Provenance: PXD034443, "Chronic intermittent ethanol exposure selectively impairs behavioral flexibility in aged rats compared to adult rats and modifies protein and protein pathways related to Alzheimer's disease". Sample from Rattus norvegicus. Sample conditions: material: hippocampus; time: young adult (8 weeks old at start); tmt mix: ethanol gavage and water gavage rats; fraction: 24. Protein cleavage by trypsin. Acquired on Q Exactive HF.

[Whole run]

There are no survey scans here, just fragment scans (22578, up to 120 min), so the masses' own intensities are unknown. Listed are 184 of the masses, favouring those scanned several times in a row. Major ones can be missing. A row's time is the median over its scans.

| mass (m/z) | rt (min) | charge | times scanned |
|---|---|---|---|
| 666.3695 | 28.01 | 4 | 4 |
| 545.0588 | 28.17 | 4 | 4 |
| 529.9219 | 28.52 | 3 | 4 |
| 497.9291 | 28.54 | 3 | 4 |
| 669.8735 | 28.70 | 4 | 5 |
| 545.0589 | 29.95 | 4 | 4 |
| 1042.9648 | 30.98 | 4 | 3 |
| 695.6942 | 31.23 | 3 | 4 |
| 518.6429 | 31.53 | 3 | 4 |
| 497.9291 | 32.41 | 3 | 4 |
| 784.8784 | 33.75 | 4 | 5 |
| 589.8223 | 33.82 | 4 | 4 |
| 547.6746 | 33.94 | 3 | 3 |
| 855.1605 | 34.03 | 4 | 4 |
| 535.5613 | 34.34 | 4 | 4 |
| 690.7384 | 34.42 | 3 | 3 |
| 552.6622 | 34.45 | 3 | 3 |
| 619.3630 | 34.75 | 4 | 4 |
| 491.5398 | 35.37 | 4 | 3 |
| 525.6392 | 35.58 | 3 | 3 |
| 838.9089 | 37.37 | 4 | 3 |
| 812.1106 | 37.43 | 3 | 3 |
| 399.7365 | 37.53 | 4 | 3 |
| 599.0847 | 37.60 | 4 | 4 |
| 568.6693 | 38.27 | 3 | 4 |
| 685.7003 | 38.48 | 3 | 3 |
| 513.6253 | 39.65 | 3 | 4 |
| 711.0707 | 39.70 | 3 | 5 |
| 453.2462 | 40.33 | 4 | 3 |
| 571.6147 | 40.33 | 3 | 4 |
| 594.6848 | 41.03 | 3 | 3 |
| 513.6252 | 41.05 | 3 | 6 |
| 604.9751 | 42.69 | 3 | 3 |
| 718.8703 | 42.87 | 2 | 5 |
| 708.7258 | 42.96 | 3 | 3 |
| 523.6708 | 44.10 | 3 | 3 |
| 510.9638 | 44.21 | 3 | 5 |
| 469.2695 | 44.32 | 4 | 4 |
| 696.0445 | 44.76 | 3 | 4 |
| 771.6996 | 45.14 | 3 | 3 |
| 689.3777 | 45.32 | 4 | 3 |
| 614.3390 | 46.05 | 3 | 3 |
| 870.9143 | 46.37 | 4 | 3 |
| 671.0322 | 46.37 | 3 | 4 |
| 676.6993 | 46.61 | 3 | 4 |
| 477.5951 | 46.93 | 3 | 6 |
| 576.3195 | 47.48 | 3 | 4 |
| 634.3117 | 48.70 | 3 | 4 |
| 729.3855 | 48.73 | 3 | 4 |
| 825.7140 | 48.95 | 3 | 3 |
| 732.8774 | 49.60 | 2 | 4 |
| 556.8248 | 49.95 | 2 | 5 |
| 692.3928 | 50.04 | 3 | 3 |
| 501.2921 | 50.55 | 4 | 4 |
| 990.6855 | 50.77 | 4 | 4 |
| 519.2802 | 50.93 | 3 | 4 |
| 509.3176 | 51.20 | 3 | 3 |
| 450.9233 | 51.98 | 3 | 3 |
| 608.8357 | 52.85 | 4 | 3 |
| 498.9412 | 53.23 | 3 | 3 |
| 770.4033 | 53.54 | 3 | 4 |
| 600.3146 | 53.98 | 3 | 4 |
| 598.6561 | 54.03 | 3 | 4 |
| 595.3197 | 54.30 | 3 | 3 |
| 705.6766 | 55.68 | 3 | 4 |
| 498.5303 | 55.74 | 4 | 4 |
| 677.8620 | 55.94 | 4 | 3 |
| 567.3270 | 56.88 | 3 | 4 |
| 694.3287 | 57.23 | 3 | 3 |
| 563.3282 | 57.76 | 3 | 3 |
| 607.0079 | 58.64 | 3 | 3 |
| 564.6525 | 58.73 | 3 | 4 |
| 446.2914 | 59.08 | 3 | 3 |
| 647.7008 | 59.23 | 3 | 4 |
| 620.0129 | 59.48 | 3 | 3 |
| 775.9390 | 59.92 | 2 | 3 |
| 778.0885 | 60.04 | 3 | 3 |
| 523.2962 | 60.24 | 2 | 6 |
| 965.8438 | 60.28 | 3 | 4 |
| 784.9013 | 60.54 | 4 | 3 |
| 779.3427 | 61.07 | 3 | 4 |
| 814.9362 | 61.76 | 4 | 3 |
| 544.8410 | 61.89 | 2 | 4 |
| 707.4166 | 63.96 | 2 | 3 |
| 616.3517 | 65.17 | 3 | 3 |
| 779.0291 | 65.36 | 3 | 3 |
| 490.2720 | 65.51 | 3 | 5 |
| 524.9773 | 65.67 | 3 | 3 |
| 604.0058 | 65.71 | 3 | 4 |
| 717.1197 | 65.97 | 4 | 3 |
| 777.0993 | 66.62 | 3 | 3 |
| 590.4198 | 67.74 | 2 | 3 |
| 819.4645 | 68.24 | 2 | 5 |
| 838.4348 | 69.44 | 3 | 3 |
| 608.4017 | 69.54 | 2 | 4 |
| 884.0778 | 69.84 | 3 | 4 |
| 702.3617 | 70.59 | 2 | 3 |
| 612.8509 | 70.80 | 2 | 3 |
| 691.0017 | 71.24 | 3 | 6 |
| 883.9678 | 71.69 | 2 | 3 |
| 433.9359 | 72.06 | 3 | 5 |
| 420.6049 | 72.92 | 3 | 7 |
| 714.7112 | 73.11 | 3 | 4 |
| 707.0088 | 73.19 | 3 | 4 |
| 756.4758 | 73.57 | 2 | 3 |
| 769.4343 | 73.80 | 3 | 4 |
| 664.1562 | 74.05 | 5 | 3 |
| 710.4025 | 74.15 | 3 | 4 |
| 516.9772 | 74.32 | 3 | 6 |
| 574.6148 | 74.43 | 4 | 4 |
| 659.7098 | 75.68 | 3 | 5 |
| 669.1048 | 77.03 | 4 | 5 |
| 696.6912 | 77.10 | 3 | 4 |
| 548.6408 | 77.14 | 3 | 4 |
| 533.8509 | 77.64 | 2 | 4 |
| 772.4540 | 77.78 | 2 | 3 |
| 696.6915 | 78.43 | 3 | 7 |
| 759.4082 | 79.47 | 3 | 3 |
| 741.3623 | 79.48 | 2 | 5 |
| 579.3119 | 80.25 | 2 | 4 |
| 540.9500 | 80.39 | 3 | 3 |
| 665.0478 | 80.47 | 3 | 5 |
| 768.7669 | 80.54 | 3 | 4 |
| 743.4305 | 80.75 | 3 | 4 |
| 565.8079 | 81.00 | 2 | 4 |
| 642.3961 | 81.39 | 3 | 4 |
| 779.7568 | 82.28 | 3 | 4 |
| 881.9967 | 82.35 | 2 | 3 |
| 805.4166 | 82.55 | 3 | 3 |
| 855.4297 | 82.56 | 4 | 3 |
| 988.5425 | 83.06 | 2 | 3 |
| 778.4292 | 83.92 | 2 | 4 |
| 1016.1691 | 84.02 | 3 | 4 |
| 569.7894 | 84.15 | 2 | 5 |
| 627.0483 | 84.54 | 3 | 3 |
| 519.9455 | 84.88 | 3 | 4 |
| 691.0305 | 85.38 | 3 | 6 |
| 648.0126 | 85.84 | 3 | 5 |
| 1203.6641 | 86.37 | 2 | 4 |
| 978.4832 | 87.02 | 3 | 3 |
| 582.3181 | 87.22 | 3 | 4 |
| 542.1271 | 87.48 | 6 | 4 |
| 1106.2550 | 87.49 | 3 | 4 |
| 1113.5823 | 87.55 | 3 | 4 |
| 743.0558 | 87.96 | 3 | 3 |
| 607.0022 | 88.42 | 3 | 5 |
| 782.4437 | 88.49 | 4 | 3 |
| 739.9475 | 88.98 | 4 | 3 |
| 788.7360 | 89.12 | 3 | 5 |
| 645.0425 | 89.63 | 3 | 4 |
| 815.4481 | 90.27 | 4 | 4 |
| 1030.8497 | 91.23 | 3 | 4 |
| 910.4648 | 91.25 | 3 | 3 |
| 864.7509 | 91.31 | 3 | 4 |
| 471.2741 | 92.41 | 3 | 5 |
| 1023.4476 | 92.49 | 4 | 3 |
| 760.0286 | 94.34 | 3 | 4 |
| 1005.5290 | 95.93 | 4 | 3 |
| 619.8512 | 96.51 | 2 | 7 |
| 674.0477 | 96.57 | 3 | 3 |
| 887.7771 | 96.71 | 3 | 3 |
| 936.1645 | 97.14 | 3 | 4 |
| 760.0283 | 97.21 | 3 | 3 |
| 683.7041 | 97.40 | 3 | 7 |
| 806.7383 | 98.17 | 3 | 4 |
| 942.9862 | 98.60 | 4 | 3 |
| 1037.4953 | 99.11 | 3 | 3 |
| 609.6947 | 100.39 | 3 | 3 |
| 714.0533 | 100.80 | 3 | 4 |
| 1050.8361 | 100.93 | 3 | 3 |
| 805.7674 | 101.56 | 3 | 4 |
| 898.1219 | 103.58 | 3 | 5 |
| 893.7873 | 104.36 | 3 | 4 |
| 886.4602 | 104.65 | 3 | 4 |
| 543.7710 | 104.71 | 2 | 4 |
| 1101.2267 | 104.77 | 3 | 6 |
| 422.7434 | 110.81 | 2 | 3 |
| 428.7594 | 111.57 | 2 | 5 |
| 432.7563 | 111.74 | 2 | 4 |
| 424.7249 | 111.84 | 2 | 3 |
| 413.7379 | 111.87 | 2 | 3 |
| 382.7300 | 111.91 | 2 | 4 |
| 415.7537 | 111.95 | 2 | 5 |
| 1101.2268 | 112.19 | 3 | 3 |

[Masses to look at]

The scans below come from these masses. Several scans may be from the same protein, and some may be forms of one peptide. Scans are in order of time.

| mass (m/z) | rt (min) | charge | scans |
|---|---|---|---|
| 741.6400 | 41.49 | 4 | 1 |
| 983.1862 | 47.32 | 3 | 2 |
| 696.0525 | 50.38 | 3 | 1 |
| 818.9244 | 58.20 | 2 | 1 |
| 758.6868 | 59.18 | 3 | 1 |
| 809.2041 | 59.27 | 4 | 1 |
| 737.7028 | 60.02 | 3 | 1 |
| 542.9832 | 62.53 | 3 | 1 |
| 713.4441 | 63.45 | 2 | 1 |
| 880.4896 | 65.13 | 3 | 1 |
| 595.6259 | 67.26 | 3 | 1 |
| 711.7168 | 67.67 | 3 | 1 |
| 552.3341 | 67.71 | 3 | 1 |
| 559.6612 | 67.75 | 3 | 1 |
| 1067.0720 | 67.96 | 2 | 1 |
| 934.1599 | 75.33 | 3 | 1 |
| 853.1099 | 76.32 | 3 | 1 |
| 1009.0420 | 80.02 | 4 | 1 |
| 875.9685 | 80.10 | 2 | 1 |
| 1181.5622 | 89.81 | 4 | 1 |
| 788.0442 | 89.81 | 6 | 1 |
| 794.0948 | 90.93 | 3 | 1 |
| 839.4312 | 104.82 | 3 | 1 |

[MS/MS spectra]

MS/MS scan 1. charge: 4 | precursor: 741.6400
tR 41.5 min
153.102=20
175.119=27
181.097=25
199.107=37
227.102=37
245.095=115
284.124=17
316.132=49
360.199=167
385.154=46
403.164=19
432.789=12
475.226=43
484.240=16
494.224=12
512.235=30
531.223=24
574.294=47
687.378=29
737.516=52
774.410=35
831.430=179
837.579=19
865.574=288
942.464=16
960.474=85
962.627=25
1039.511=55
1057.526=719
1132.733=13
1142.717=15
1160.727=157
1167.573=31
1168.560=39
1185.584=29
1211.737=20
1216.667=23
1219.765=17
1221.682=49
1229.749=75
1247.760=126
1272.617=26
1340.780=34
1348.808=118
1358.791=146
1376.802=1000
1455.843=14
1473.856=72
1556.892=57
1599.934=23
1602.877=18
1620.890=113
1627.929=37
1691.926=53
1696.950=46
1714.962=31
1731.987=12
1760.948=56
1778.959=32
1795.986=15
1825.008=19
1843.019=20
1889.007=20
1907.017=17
Leading candidate: [TMTpro]-K[TMTpro]QPPTSEPM[Oxidation]ASQPEGSLVDGQR, near certain, 99%
Explained peaks: 1376.802 b7; 1057.526 y10; 865.574 b2; 831.430 y8; 360.199 y3; 1160.727 b5; 1358.791 b7-H2O; 1247.760 b6; 1348.808 a7; 245.095 int(PM[Oxidation]); 1620.890 b9; 960.474 y9; 1229.749 b6-H2O; 1473.856 b8; 1556.892 b9-CH4SO; 1760.948 b11-H2O; 1039.511 y10-H2O; 1691.926 b10; 737.516 b1; 316.132 int(PM[Oxidation]A); 574.294 y5; 475.226 y4; 1168.560 y11-NH3; 1627.929 b10-CH4SO; 199.107 int(PT); 227.102 int(EP); 774.410 y7; 1778.959 b11; 1167.573 y11-H2O; 1714.962 b11-CH4SO; 512.235 int(PPTSE); 1185.584 y11; 687.378 y6; 175.119 y1; 1272.617 y12; 962.627 b3; 181.097 int(PT-H2O); 531.223 int(PM[Oxidation]ASQ); 1843.019 b12-CH4SO; 1889.007 b12-H2O; 403.164 int(PM[Oxidation]AS); 837.579 a2; 1602.877 b9-H2O; 1907.017 b12; 284.124 int(PEG); 1219.765 a6; 942.464 y9-H2O; 484.240 int(PEGSL); 1142.717 b5-H2O; 1455.843 b8-H2O; 1132.733 a5

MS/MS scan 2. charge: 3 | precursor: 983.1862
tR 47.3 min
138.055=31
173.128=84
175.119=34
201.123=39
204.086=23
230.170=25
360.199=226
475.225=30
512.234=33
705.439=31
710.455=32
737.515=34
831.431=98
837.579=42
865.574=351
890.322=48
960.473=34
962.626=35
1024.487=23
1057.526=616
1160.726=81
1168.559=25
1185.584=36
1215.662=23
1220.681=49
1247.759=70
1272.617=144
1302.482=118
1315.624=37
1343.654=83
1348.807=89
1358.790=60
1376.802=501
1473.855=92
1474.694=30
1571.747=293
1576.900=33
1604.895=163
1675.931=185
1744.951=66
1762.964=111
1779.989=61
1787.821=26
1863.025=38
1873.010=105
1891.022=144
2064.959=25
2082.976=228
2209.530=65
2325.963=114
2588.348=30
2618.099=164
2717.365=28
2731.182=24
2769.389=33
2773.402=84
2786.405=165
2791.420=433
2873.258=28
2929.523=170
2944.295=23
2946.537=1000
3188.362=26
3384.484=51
Compared with scan 1, this peptide measures about 15.99 Da lighter. Shared peaks include that scan's y1, y3, y4, y8, y9, y10, y11 and y12. Shifted by that mass: scan 1's b9 to 1604.895, b10 to 1675.931, b11 to 1762.964, b12 to 1891.022.
Leading candidate: [TMTpro]-K[TMTpro]QPPTSEPMASQPEGSLVDGQR, near certain, 99%
Explained peaks: 1057.526 y10; 1376.802 b7; 865.574 b2; 1571.747 y15; 2082.976 y20; 360.199 y3; 1675.931 b10; 1604.895 b9; 1272.617 y12; 1891.022 b12; 1762.964 b11; 1873.010 b12-H2O; 831.431 y8; 1473.855 b8; 1348.807 a7; 173.128 int(SL-CO); 1343.654 y13; 1160.726 b5; 1247.759 b6; 1744.951 b11-H2O; 1358.790 b7-H2O; 837.579 a2; 201.123 int(SL); 1863.025 a12; 1185.584 y11; 962.626 b3; 960.473 y9; 175.119 y1; 737.515 b1; 512.234 int(PPTSE); 1576.900 a9; 2588.348 b19; 475.225 y4; 1474.694 y14; 1787.821 y17; 2064.959 y20-H2O; 1168.559 y11-NH3

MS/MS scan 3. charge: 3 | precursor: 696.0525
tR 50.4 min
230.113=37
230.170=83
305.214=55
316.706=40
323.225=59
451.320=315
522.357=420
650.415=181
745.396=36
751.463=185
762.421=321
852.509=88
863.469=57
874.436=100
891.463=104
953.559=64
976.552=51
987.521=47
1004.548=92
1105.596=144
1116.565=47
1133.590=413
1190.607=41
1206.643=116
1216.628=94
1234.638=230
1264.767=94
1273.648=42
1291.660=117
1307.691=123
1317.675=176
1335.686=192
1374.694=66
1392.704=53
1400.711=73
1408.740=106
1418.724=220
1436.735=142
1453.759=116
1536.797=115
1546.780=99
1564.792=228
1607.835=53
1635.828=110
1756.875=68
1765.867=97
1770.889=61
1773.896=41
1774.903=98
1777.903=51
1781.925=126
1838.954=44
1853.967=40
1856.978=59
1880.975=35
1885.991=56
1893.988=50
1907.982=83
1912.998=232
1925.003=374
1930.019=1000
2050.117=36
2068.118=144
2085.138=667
Leading candidate: [TMTpro]-RWDELETTTQAK[TMTpro], near certain, 99%
Explained peaks: 522.357 y2; 1133.590 b6; 762.421 b3; 451.320 y1; 1234.638 b7; 1564.792 b10; 1418.724 b9-H2O; 1335.686 b8; 751.463 y4; 650.415 y3; 1317.675 b8-H2O; 1105.596 a6; 1436.735 b9; 1307.691 y9-NH3; 1206.643 a7; 1536.797 a10; 1635.828 b11; 1408.740 a9; 891.463 b4; 874.436 b4-NH3; 1546.780 b10-H2O; 1216.628 b7-H2O; 1004.548 b5; 852.509 y5; 953.559 y6; 863.469 a4; 305.214 tag ion; 1607.835 y11-H2O; 976.552 a5; 1116.565 b6-NH3; 987.521 b5-NH3; 230.113 int(TQ); 745.396 b3-NH3

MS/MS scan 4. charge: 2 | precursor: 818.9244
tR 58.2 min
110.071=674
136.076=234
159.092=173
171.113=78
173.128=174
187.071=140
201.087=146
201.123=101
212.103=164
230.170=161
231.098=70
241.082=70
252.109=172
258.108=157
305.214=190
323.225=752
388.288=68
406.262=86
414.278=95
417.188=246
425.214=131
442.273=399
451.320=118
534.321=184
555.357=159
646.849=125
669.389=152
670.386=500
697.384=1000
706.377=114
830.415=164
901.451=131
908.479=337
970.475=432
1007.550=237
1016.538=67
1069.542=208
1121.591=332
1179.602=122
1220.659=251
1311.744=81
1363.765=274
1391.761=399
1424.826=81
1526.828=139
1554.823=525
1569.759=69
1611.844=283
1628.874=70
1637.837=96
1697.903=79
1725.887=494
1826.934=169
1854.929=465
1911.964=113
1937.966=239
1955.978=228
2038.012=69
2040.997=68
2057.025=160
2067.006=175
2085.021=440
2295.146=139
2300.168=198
Leading candidate: [TMTpro]-TAGYPNVNVHNF, near certain, 99%
Explained peaks: 697.384 b4; 110.071 immonium H; 908.479 b6; 1121.591 b8; 1220.659 b9; 417.188 y3; 1007.550 b7; 136.076 immonium Y; 305.214 tag ion; 534.321 b3; 669.389 a4; 425.214 int(PNVN); 406.262 b1

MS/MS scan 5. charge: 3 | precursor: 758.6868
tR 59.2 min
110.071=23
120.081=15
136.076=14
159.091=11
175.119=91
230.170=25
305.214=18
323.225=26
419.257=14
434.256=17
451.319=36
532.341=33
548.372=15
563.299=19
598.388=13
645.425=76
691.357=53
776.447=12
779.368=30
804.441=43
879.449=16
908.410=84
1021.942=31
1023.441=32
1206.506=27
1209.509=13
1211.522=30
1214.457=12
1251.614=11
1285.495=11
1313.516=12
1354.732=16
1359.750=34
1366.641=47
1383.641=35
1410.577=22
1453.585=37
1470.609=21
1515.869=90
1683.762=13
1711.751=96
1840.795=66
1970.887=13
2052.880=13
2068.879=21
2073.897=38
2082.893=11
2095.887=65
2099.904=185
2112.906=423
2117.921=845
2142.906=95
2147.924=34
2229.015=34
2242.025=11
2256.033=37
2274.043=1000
Leading candidate: [TMTpro]-EEAGLPAAGEDETSWTER with a sodium ion in place of a proton (+21.982 Da); the site is not settled, very likely, 90%
Explained peaks: 2274.043 parent; 1711.751 y16; 175.119 y1; 908.410 y7; 1840.795 y17; 691.357 b4; 1366.641 b11; 804.441 b5; 1453.585 y13-NH3; 1023.441 y8; 779.368 y6; 1470.609 y13; 563.299 b2; 305.214 tag ion; 434.256 b1; 1970.887 b16; 1683.762 b14; 1214.457 y10-NH3; 776.447 a5; 159.091 immonium W; 1285.495 y11-NH3; 1251.614 b10

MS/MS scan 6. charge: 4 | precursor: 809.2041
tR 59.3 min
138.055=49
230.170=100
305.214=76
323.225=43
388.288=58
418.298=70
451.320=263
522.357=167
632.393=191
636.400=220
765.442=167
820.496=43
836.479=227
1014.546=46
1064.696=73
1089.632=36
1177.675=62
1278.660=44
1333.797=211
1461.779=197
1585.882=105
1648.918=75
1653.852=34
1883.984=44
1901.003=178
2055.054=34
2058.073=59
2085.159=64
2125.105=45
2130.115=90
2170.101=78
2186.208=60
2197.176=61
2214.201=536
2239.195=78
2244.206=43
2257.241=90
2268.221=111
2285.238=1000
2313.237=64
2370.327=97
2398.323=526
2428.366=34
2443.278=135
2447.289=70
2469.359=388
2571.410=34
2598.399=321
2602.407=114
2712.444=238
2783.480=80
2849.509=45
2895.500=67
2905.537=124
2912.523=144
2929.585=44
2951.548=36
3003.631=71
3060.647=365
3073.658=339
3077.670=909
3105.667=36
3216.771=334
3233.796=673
Leading candidate: [TMTpro]-IVDK[TMTpro]PGDHDRETLEAIAENAK[TMTpro], near certain, 99%
Explained peaks: 2285.238 b15; 3233.796 parent; 2214.201 b14; 2398.323 b16; 2469.359 b17; 2598.399 b18; 451.320 y1; 2712.444 b19; 836.479 y5; 636.400 y3; 1333.797 b7; 632.393 b3; 1901.003 y14; 765.442 y4; 522.357 y2; 2602.407 y18; 2268.221 b15-NH3; 1585.882 b9; 2370.327 a16; 2257.241 a15; 2783.480 b20; 2170.101 y17; 305.214 tag ion; 1648.918 y12; 1064.696 b4; 418.298 b1; 2085.159 b13; 2197.176 b14-NH3; 2186.208 a14; 1883.984 y14-NH3; 2055.054 y16-H2O

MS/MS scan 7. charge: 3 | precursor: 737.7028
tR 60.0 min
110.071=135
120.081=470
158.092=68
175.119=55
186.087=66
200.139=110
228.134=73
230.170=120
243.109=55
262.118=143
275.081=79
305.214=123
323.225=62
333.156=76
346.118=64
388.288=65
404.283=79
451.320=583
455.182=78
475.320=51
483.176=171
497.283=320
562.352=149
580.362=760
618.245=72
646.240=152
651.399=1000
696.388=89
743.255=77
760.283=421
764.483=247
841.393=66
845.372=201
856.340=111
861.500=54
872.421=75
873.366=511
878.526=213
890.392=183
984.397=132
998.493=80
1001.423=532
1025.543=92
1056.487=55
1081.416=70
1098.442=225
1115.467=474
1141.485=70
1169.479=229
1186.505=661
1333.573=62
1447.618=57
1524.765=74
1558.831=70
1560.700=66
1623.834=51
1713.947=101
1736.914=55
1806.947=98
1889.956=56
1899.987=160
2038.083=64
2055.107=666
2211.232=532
Leading candidate: C[Carbamidomethyl]NAHYNLQNAFNLAEK[TMTpro], near certain, 99%
Explained peaks: 651.399 y3; 580.362 y2; 1186.505 b10; 451.320 y1; 1001.423 b8; 873.366 b7; 1115.467 b9; 120.081 immonium F; 760.283 b6; 764.483 y4; 1169.479 b10-NH3; 1098.442 b9-NH3; 878.526 y5; 845.372 a7; 483.176 b4; 646.240 b5; 562.352 y2-H2O; 262.118 int(FN); 110.071 immonium H; 984.397 b8-NH3; 305.214 tag ion; 856.340 b7-NH3; 200.139 int(NL-CO); 275.081 b2; 455.182 a4; 743.255 b6-NH3; 333.156 int(NAF); 228.134 int(NL); 618.245 a5; 158.092 int(NA-CO); 1560.700 b13; 186.087 int(NA); 346.118 b3; 1333.573 b11; 1447.618 b12; 243.109 int(QN); 861.500 y5-NH3

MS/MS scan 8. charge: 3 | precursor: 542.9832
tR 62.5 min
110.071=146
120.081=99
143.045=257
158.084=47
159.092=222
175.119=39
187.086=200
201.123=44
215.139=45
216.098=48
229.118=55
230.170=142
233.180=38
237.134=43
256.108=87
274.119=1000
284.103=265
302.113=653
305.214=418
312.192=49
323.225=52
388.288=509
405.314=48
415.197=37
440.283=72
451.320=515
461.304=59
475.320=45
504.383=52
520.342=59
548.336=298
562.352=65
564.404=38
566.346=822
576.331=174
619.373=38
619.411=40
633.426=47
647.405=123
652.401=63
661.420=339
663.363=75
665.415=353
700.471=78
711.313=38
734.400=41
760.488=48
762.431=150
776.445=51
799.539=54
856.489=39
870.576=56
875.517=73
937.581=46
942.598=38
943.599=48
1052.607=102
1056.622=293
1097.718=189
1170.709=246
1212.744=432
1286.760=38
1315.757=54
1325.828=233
Leading candidate: DWLDK[TMTpro]VDK[TMTpro], near certain, 99%
Explained peaks: 274.119 a2; 566.346 y2; 302.113 b2; 451.320 y1; 1212.744 y5; 305.214 tag ion; 665.415 y3; 661.420 int(LDK[TMTpro]); 548.336 y2-H2O; 284.103 b2-H2O; 1325.828 y6; 159.092 immonium W; 1097.718 y4; 762.431 int(DK[TMTpro]VD); 647.405 y3-H2O; 229.118 int(LD); 760.488 int(LDK[TMTpro]V); 201.123 int(LD-CO); 415.197 b3

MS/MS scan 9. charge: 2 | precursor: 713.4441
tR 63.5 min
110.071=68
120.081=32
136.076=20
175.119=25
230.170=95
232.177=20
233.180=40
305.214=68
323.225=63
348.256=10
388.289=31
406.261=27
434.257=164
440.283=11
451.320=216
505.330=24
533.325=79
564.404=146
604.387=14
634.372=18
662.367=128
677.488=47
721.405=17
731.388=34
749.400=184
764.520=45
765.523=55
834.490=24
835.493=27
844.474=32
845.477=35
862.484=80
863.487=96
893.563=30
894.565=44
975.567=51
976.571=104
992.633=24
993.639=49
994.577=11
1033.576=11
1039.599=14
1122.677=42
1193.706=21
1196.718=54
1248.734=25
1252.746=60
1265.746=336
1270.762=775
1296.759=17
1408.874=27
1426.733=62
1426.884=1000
Leading candidate: [TMTpro]-EVESLIK[TMTpro], very likely, 95%
Explained peaks: 451.320 y1; 749.400 b4; 434.257 b1; 564.404 y2; 662.367 b3; 862.484 b5; 533.325 b2; 305.214 tag ion; 975.567 b6; 677.488 y3; 764.520 y4; 731.388 b4-H2O; 844.474 b5-H2O; 893.563 y5; 406.261 a1; 834.490 a5; 992.633 y6; 505.330 a2; 634.372 a3; 721.405 a4

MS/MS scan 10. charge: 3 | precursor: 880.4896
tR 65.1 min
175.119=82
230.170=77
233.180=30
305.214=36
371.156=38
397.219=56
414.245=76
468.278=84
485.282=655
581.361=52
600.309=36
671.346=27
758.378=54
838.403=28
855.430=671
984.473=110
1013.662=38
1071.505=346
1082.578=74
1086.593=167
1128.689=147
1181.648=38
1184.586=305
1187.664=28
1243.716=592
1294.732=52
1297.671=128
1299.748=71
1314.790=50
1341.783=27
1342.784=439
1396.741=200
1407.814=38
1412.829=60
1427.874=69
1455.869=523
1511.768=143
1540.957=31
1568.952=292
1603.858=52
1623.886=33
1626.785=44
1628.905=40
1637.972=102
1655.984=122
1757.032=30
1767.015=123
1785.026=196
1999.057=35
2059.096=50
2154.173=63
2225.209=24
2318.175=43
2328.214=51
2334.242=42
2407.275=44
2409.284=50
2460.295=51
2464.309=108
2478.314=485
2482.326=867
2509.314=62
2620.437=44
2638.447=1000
Leading candidate: [TMTpro]-YIK[TMTpro]DDVILSEPSADAPAAR, near certain, 99%
Explained peaks: 855.430 y9; 485.282 y5; 1243.716 b5; 1455.869 b7; 1342.784 b6; 1071.505 y11; 1184.586 y12; 1568.952 b8; 1396.741 y14; 1785.026 b10; 1086.593 y18 2+; 1128.689 b4; 1511.768 y15; 1297.671 y13; 1767.015 b10-H2O; 1655.984 b9; 984.473 y10; 1637.972 b9-H2O; 468.278 b1; 175.119 y1; 414.245 y4; 1427.874 a7; 2154.173 y18-H2O; 397.219 y4-NH3; 758.378 y8; 581.361 b2; 1314.790 a6; 2059.096 y17; 1626.785 y16; 1013.662 b3; 371.156 int(PSAD); 305.214 tag ion; 600.309 y6; 1540.957 a8; 1757.032 a10; 838.403 y9-NH3; 671.346 y7

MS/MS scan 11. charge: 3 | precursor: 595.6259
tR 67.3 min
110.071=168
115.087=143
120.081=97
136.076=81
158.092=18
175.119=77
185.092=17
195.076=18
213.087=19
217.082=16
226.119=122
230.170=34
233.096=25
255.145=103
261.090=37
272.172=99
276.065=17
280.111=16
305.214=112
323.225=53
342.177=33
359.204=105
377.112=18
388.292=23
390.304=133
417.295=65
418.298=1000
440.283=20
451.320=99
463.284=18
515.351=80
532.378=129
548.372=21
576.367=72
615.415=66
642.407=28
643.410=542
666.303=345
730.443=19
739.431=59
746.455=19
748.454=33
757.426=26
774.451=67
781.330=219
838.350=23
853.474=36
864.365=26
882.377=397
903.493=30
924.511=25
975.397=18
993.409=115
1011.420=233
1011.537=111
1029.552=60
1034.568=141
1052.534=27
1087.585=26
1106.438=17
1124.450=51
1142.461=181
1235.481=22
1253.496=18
Leading candidate: [TMTpro]-LPQMETDC[Carbamidomethyl]FSPR, near certain, 99%
Explained peaks: 418.298 b1; 643.410 b3; 882.377 y7; 666.303 y5; 1011.420 y8; 781.330 y6; 1142.461 y9; 390.304 a1; 226.119 int(PQ); 993.409 y8-H2O; 305.214 tag ion; 359.204 y3; 255.145 y2-NH3; 272.172 y2; 120.081 immonium F; 515.351 b2; 175.119 y1; 774.451 b4; 615.415 a3; 1124.450 y9-H2O; 261.090 int(ME); 342.177 y3-NH3; 903.493 b5; 757.426 b4-NH3; 864.365 y7-H2O; 233.096 int(ME-CO); 746.455 a4; 1253.496 y10-NH3; 158.092 y1-NH3; 377.112 int(TDC[Carbamidomethyl]); 276.065 int(DC[Carbamidomethyl]); 185.092 int(SP); 217.082 int(TD)

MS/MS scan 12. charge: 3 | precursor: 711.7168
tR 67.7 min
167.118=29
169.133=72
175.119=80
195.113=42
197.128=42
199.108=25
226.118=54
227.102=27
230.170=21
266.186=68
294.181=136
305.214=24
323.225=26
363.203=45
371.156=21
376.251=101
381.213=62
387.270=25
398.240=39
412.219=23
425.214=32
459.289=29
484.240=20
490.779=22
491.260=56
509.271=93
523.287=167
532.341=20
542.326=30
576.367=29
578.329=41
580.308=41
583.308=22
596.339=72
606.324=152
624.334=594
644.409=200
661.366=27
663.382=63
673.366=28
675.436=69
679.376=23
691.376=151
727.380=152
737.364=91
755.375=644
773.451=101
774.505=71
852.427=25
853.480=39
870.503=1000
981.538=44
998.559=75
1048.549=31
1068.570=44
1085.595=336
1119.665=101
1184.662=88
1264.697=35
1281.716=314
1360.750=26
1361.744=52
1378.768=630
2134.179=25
Leading candidate: [TMTpro]-AM[Oxidation]TMPPVSQPEGSIVLR, near certain, 99%
Explained peaks: 870.503 y8; 755.375 b4; 1378.768 y13; 624.334 b3; 1085.595 y10; 1281.716 y12; 644.409 y6; 523.287 b2; 606.324 b3-H2O; 727.380 a4; 691.376 b4-CH4SO; 294.181 int(PPV); 773.451 y7; 376.251 b1; 509.271 int(PPVSQ); 737.364 b4-H2O; 1184.662 y11; 175.119 y1; 998.559 y9; 169.133 int(PV-CO); 596.339 a3; 381.213 int(PPVS); 226.118 int(QP); 1361.744 y13-NH3; 1068.570 y10-NH3; 981.538 y9-NH3; 197.128 int(PV); 195.113 int(PP); 853.480 y8-NH3; 1264.697 y12-NH3; 1048.549 b7; 167.118 int(PP-CO); 459.289 b2-CH4SO; 227.102 int(PE); 1360.750 y13-H2O; 852.427 b5; 387.270 y3; 199.108 int(PE-CO); 305.214 tag ion; 412.219 int(PVSQ); 583.308 int(PEGSIV); 490.779 y9-H2O 2+; 371.156 int(PEGS); 484.240 int(PEGSI)

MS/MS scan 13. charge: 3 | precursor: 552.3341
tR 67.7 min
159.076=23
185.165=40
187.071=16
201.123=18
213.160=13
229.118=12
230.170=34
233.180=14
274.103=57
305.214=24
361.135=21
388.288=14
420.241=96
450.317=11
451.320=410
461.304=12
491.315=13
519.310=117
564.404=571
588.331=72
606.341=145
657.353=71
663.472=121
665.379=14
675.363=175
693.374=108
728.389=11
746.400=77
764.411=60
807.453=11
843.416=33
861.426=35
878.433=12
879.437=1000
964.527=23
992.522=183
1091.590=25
Leading candidate: [TMTpro]-DVSSADLVIK[TMTpro], near certain, 99%
Explained peaks: 879.437 b6; 564.404 y2; 451.320 y1; 992.522 b7; 675.363 b4-H2O; 606.341 b3; 663.472 y3; 519.310 b2; 693.374 b4; 420.241 b1; 746.400 b5-H2O; 588.331 b3-H2O; 764.411 b5; 274.103 int(SAD); 185.165 int(LV-CO); 861.426 b6-H2O; 1091.590 b8; 305.214 tag ion; 964.527 a7; 159.076 int(SA); 361.135 int(SSAD); 201.123 int(DL-CO); 187.071 int(AD); 665.379 a4; 213.160 int(LV); 491.315 a2; 229.118 int(DL)

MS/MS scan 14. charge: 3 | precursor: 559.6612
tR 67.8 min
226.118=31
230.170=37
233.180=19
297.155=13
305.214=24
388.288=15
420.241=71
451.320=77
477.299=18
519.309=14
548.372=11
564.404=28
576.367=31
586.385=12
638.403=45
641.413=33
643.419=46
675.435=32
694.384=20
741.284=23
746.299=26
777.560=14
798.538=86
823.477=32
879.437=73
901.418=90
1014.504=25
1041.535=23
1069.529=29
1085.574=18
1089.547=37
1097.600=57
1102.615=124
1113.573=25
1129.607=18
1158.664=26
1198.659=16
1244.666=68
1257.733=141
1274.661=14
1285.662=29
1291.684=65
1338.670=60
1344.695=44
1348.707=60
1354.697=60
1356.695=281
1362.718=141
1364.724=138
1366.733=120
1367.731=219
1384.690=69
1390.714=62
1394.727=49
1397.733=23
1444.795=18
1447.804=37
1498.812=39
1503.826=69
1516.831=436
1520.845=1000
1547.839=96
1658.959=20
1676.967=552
Leading candidate: [TMTpro]-DVSSADLVIK[TMTpro] plus a sodium ion in place of a proton (+21.982 Da), site not determined, toss-up, 40%; none of these, toss-up, 60%
Explained peaks: 1676.967 parent; 1257.733 y9; 901.418 b6; 451.320 y1; 420.241 b1; 564.404 y2; 1158.664 y8; 1014.504 b7; 1113.573 b8; 305.214 tag ion; 1085.574 a8; 519.309 b2

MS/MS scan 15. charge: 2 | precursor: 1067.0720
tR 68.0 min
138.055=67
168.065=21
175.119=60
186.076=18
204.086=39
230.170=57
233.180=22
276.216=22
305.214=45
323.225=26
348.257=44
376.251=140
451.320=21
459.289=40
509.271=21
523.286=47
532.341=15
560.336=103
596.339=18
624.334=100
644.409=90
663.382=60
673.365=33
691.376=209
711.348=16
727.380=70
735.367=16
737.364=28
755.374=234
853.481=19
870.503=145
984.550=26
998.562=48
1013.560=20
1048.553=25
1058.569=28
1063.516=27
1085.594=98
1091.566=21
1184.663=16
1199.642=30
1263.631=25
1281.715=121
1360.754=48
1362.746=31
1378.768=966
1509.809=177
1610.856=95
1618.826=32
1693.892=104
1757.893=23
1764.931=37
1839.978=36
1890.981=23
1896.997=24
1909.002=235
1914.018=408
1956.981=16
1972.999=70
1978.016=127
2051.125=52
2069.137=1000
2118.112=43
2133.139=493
The same neutral mass as scan 12, at another charge and at about the same time. Shared peaks include that scan's y1, y6, y8, y9, y10, y11, y12 and y13.
Leading candidate: [TMTpro]-AM[Oxidation]TMPPVSQPEGSIVLR, near certain, 99%
Explained peaks: 1378.768 y13; 2133.139 parent; 755.374 b4; 691.376 b4-CH4SO; 1509.809 y14; 870.503 y8; 376.251 b1; 1281.715 y12; 1693.892 y16-CH4SO; 560.336 b3-CH4SO; 624.334 b3; 1085.594 y10; 1610.856 y15; 644.409 y6; 727.380 a4; 175.119 y1; 998.562 y9; 1360.754 y13-H2O; 523.286 b2; 305.214 tag ion; 348.257 a1; 459.289 b2-CH4SO; 1199.642 b9-CH4SO; 737.364 b4-H2O; 984.550 b7-CH4SO; 1048.553 b7; 1263.631 b9; 1757.893 y16; 509.271 int(PPVSQ); 853.481 y8-NH3; 596.339 a3; 1184.663 y11

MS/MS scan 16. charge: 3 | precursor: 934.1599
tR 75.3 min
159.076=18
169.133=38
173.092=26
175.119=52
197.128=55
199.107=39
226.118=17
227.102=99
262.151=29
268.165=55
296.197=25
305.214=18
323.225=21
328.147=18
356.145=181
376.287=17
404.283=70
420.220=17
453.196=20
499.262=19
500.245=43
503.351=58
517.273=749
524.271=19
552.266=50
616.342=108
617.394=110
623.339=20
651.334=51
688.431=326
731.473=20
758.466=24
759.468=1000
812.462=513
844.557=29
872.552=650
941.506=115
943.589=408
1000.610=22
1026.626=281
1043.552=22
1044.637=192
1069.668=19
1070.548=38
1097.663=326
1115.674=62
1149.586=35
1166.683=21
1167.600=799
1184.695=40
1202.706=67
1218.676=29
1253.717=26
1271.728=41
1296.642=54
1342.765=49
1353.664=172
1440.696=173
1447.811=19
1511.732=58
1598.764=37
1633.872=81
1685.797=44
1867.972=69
Leading candidate: [TMTpro]-VVNAAIATASSASGEPEEPVVPSASR, near certain, 99%
Explained peaks: 759.468 b5; 1167.600 y11; 517.273 y5; 872.552 b6; 812.462 y8; 943.589 b7; 688.431 b4; 1097.663 b9-H2O; 1026.626 b8-H2O; 1044.637 b8; 356.145 int(EPE); 1440.696 y14; 1353.664 y13; 941.506 y9; 617.394 b3; 616.342 y6; 227.102 int(EP); 1633.872 b15; 404.283 b1; 1202.706 b10; 1115.674 b9; 1511.732 y15; 503.351 b2; 197.128 int(PV); 1296.642 y12; 175.119 y1; 651.334 int(PEEPVV); 552.266 int(PEEPV); 1342.765 b12-H2O; 1685.797 y17; 500.245 y5-NH3; 1271.728 b11-H2O; 1184.695 b10-H2O; 199.107 int(EP-CO); 169.133 int(PV-CO); 1070.548 y10; 1598.764 y16; 262.151 y2; 844.557 a6; 173.092 int(AT); 296.197 int(PVV); 731.473 a5; 453.196 int(PEEP); 499.262 y5-H2O; 1447.811 b13; 159.076 int(AS); 305.214 tag ion; 420.220 y4; 376.287 a1

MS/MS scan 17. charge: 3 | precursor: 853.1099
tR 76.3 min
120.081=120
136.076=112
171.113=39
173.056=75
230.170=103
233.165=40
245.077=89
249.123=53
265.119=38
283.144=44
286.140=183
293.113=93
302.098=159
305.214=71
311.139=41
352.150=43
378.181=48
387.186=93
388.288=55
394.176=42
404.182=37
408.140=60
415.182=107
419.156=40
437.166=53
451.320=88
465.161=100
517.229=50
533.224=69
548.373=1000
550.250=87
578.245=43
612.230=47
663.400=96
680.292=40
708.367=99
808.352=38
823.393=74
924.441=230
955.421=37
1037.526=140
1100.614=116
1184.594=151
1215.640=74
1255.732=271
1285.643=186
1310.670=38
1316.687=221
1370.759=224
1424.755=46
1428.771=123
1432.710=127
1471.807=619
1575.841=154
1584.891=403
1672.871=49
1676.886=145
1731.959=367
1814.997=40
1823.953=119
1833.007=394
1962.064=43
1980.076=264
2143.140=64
Leading candidate: IGDEYFTFITDC[Carbamidomethyl]K[TMTpro]DPK[TMTpro], near certain, 99%
Explained peaks: 548.373 y2; 1471.807 y7; 1584.891 y8; 1833.007 y10; 1731.959 y9; 1255.732 y5; 1980.076 y11; 1370.759 y6; 286.140 b3; 302.098 int(GDE); 120.081 immonium F; 136.076 immonium Y; 415.182 b4; 465.161 int(GDEY); 708.367 int(DC[Carbamidomethyl]K[TMTpro]); 663.400 y3; 293.113 int(EY); 387.186 a4; 245.077 int(DE); 451.320 y1; 550.250 a5; 173.056 int(GD); 823.393 int(DC[Carbamidomethyl]K[TMTpro]D); 305.214 tag ion; 2143.140 y12; 408.140 int(DEY); 249.123 int(FT); 283.144 int(YF-CO); 1962.064 y11-H2O; 578.245 b5; 311.139 int(YF); 1814.997 y10-H2O; 171.113 b2; 808.352 b7-H2O; 265.119 int(EY-CO); 955.421 b8-H2O

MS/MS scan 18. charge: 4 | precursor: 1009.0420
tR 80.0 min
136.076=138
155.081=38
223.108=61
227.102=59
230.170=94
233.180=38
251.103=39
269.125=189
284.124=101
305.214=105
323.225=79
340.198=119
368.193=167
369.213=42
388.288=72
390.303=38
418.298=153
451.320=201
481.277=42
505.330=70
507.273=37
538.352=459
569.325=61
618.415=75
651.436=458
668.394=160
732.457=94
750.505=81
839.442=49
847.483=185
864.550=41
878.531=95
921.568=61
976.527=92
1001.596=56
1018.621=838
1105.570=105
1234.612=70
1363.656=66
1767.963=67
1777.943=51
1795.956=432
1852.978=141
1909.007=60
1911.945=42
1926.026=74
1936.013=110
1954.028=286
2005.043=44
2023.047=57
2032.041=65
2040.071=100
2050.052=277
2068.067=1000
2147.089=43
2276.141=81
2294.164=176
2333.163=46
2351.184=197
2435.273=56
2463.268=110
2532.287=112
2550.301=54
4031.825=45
Leading candidate: [TMTpro]-ISLNDEEEEK[TMTpro]GTNPEGLSYSTLPGNVISK[TMTpro], near certain, 99%
Explained peaks: 2068.067 b13; 1018.621 y7; 538.352 y2; 651.436 y3; 1795.956 b10; 1954.028 b12; 2050.052 b13-H2O; 451.320 y1; 2351.184 b16; 269.125 int(PGN); 847.483 b5; 2294.164 b15; 368.193 int(PGNV); 418.298 b1; 1852.978 b11; 136.076 immonium Y; 1936.013 b12-H2O; 305.214 tag ion; 1105.570 b7; 284.124 int(PEG); 2040.071 a13; 732.457 b4; 976.527 b6; 750.505 y4; 2276.141 b15-H2O; 618.415 b3; 1926.026 a12; 1234.612 b8; 505.330 b2; 1767.963 a10; 1363.656 b9; 223.108 int(SY-CO); 921.568 y6; 227.102 int(PE); 1001.596 y7-NH3; 1777.943 b10-H2O; 2333.163 b16-H2O; 369.213 int(TLPG); 481.277 int(PGNVI); 864.550 y5; 251.103 int(SY); 155.081 int(PG); 390.303 a1

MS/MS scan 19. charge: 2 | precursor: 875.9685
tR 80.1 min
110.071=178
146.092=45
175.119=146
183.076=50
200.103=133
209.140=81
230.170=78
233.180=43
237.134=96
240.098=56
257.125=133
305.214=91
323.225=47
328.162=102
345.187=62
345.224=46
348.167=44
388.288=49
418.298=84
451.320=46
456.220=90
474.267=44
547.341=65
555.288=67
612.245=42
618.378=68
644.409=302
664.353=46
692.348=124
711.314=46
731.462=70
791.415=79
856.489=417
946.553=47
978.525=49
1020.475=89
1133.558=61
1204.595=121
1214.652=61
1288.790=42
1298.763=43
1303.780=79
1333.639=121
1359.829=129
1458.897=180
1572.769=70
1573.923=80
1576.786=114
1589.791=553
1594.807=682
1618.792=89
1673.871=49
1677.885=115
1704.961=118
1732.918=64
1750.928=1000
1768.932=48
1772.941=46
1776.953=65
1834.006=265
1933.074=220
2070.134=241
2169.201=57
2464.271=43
Leading candidate: [TMTpro]-LEALGTGW[Oxidation]EELGR, toss-up, 40%; none of these, toss-up, 60%
Explained peaks: 1750.928 parent; 175.119 y1; 1333.639 y12; 1204.595 y11; 305.214 tag ion; 1020.475 y9; 418.298 b1; 731.462 b4; 618.378 b3; 547.341 b2; 1133.558 y10; 946.553 b7; 345.224 y3; 474.267 y4

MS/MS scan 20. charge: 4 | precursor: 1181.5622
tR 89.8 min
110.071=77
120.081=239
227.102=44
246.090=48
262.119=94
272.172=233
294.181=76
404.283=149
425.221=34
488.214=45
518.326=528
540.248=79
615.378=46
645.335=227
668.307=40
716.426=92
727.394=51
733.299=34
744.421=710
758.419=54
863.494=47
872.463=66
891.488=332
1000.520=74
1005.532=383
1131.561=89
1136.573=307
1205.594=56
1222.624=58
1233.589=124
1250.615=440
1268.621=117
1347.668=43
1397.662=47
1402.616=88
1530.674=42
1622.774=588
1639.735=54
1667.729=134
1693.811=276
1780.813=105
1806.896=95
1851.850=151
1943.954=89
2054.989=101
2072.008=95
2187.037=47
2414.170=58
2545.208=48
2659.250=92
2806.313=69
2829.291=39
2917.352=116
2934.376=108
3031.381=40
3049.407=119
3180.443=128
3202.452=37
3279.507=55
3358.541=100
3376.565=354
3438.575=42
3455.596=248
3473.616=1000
Leading candidate: [TMTpro]-VNPEFNMNPPVMDQFNMNLDQHLAPQEHMQNLPFEPR, near certain, 99%
Explained peaks: 3473.616 y29; 744.421 b4; 1622.774 y13; 518.326 b2; 1250.615 b8; 1005.532 b6; 3376.565 y28; 891.488 b5; 1136.573 b7; 1693.811 y14; 3455.596 b27; 120.081 immonium F; 272.172 y2; 645.335 y5; 404.283 b1; 3180.443 y26; 1233.589 b8-NH3; 3049.407 y25; 1268.621 y10; 2917.352 b22; 2934.376 y24; 2054.989 y17-NH3; 3358.541 y28-H2O; 1806.896 y15; 2072.008 y17; 262.119 int(FN); 2659.250 y22; 716.426 a4; 1943.954 y16; 1131.561 y9; 540.248 int(PPVMD); 110.071 immonium H; 294.181 int(PPV); 1000.520 y8; 2806.313 y23; 872.463 y7; 2414.170 y20; 1222.624 a8; 3279.507 y27; 758.419 y6; 727.394 b4-NH3; 2545.208 y21; 246.090 int(NM); 2187.037 y18; 863.494 a5; 1397.662 y11; 615.378 b3; 488.214 int(NPEF); 227.102 int(PE); 1347.668 b9; 3438.575 b27-NH3; 668.307 int(PPVMDQ); 3031.381 y25-H2O; 425.221 int(PPVM); 733.299 int(PEFNMN)

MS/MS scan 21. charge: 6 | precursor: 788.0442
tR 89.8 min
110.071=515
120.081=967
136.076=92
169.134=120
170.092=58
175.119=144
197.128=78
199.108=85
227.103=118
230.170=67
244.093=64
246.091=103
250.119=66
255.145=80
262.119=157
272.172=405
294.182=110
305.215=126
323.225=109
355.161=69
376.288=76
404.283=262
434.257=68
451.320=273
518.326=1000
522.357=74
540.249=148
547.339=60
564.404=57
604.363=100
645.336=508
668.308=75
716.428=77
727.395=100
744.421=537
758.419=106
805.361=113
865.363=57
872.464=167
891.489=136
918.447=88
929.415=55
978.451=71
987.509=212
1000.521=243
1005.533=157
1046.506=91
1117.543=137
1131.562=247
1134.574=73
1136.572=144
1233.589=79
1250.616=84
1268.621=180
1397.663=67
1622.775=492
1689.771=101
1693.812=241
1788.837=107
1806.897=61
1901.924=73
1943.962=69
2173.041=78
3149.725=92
The same neutral mass as scan 20, in a different charge state and at about the same time. The peaks in common include scan 20's y8, y9, y10, y11, y13, y14, y15 and y16.
Leading candidate: [TMTpro]-VNPEFNMNPPVMDQFNMNLDQHLAPQEHMQNLPFEPR, near certain, 99%
Explained peaks: 518.326 b2; 120.081 immonium F; 744.421 b4; 110.071 immonium H; 645.336 y5; 1622.775 y13; 272.172 y2; 404.283 b1; 1131.562 y9; 1000.521 y8; 1693.812 y14; 1268.621 y10; 872.464 y7; 1005.533 b6; 262.119 int(FN); 540.249 int(PPVMD); 175.119 y1; 1136.572 b7; 891.489 b5; 305.215 tag ion; 169.134 int(PV-CO); 227.103 int(PE); 294.182 int(PPV); 758.419 y6; 246.091 int(NM); 727.395 b4-NH3; 199.108 int(PE-CO); 1250.616 b8; 255.145 y2-NH3; 1233.589 b8-NH3; 197.128 int(PV); 716.428 a4; 376.288 a1; 668.308 int(PPVMDQ); 1943.962 y16; 355.161 int(PQE); 1397.663 y11; 244.093 int(DQ); 1806.897 y15
Another precursor seems to contribute: [TMTpro]-EIGPNDGFLAQLC[Carbamidomethyl]QLNDR, charge 3, m/z 788.74; its peaks: 547.339 b2; 604.363 b3; 805.361 y6; 918.447 y7; 987.509 b7; 1046.506 y8; 1117.543 y9; 1134.574 b8

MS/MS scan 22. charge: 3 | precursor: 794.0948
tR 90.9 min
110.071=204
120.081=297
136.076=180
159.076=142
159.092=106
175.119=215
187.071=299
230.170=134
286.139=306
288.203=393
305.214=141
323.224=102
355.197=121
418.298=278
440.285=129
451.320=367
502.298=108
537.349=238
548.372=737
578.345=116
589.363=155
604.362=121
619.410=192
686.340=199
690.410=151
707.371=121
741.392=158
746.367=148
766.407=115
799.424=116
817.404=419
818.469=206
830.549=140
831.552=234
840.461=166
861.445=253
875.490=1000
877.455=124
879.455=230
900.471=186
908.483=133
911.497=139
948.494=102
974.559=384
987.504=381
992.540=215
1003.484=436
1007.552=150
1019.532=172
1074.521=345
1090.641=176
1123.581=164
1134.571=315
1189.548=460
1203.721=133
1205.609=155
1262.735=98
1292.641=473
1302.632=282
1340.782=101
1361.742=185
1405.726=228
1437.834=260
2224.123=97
Leading candidate: [TMTpro]-EAVSEGAAPGTVVALFSVTDR, very likely, 90%
Explained peaks: 120.081 immonium F; 175.119 y1; 1361.742 y13; 1019.532 b8; 1007.552 y9; 305.214 tag ion; 908.483 y8; 877.455 b6; 604.362 b3; 948.494 b7

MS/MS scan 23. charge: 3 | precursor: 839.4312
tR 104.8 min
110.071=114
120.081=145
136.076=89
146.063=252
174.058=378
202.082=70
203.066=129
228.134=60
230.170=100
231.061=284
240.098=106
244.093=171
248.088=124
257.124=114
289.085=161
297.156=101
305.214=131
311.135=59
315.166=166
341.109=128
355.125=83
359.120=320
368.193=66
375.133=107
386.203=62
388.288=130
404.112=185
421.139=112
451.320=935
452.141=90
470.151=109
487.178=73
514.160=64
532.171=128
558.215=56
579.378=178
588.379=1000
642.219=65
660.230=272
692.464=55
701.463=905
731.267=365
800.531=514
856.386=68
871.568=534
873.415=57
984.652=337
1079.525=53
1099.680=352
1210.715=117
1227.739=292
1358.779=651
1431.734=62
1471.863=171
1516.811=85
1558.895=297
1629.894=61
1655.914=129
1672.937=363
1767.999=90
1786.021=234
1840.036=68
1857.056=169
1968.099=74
Leading candidate: [Acetyl]-MDDQQALNSIMQDLAVLHK[TMTpro], near certain, 99%
Explained peaks: 588.379 y2; 451.320 y1; 701.463 y3; 1358.779 y9; 871.568 y5; 800.531 y4; 174.058 b1; 731.267 b6; 1672.937 y12; 1099.680 y7; 984.652 y6; 359.120 int(DDQ); 1558.895 y11; 1227.739 y8; 231.061 int(DD); 660.230 b5; 146.063 a1; 1786.021 y13; 404.112 b3; 244.093 int(DQ); 1471.863 y10; 1857.056 y14; 315.166 int(LNS); 289.085 b2; 305.214 tag ion; 1655.914 y12-NH3; 203.066 int(DD-CO); 532.171 b4; 1210.715 y8-NH3; 110.071 immonium H; 257.124 int(QQ); 375.133 int(MQD); 297.156 int(LNS-H2O); 1767.999 y13-H2O; 1968.099 y15-NH3; 487.178 int(DDQQ); 202.082 int(NS); 1840.036 y14-NH3; 642.219 b5-H2O; 514.160 b4-H2O; 386.203 int(ALNS); 228.134 int(LN)

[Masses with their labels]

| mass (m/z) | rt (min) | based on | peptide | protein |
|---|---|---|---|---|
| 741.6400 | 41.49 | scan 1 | [TMTpro]-K[TMTpro]QPPTSEPM[Oxidation]ASQPEGSLVDGQR | Sptbn2 |
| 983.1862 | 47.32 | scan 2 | [TMTpro]-K[TMTpro]QPPTSEPMASQPEGSLVDGQR | Sptbn2 |
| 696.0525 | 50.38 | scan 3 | [TMTpro]-RWDELETTTQAK[TMTpro] | Sptbn2 |
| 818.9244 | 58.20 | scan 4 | [TMTpro]-TAGYPNVNVHNF | Sptbn2 |
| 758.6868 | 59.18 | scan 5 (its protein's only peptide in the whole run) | [TMTpro]-EEAGLPAAGEDETSWTER, carrying a sodium ion in place of a proton (+21.982 Da) at an undetermined site | Cspg5 (rests on one peptide) |
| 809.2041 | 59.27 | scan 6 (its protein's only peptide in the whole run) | [TMTpro]-IVDK[TMTpro]PGDHDRETLEAIAENAK[TMTpro] | Trnt1 (rests on one peptide) |
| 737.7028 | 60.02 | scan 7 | C[Carbamidomethyl]NAHYNLQNAFNLAEK[TMTpro] | Sptbn2 |
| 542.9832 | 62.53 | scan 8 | DWLDK[TMTpro]VDK[TMTpro] | Sptbn2 |
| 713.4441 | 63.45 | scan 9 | [TMTpro]-EVESLIK[TMTpro] | Sptbn2 |
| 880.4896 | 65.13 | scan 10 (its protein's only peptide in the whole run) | [TMTpro]-YIK[TMTpro]DDVILSEPSADAPAAR | Itm2b (rests on one peptide) |
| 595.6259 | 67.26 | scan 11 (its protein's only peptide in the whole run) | [TMTpro]-LPQMETDC[Carbamidomethyl]FSPR | Ubr4 (rests on one peptide) |
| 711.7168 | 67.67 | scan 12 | [TMTpro]-AM[Oxidation]TMPPVSQPEGSIVLR | Sptbn2 |
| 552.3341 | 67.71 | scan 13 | [TMTpro]-DVSSADLVIK[TMTpro] | Sptbn2 |
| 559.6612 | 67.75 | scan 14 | [TMTpro]-DVSSADLVIK[TMTpro] with a sodium ion in place of a proton (+21.982 Da) (unlocalised) (only a guess) | Sptbn2, if the peptide is right |
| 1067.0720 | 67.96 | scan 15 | [TMTpro]-AM[Oxidation]TMPPVSQPEGSIVLR | Sptbn2 |
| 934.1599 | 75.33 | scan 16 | [TMTpro]-VVNAAIATASSASGEPEEPVVPSASR | Sptbn2 |
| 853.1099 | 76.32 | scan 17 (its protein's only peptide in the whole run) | IGDEYFTFITDC[Carbamidomethyl]K[TMTpro]DPK[TMTpro] | Cct3 (rests on one peptide) |
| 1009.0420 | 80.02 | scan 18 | [TMTpro]-ISLNDEEEEK[TMTpro]GTNPEGLSYSTLPGNVISK[TMTpro] | Adgrb3 |
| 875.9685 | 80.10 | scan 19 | [TMTpro]-LEALGTGW[Oxidation]EELGR (only a guess) | Sptbn2, if the peptide is right |
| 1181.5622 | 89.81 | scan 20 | [TMTpro]-VNPEFNMNPPVMDQFNMNLDQHLAPQEHMQNLPFEPR | Adgrb3 |
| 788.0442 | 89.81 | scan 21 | [TMTpro]-VNPEFNMNPPVMDQFNMNLDQHLAPQEHMQNLPFEPR | Adgrb3 |
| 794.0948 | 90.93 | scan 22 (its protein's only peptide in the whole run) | [TMTpro]-EAVSEGAAPGTVVALFSVTDR | Pcdh10 (rests on one peptide) |
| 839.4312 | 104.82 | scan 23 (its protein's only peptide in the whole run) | [Acetyl]-MDDQQALNSIMQDLAVLHK[TMTpro] | Map3k2 (rests on one peptide) |

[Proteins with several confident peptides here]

- Scans 1, 2, 3, 4, 7, 8, 9, 12, 13, 15 and 16: 9 peptides of Spectrin beta chain, non-erythrocytic 2 (Sptbn2, Q9QWN8). These scans cover residues 190-201, 231-246, 1331-1338, 1364-1375, 1938-1947, 2047-2053, 2096-2117, 2322-2347 and 2352-2368 of its 2388 residues. Scans 14 and 19 may belong here too.
- Scans 18, 20 and 21: 2 peptides of Adhesion G protein-coupled receptor B3 (Adgrb3, D4A831). These scans cover residues 1219-1247 and 1345-1381 of its 1522 residues.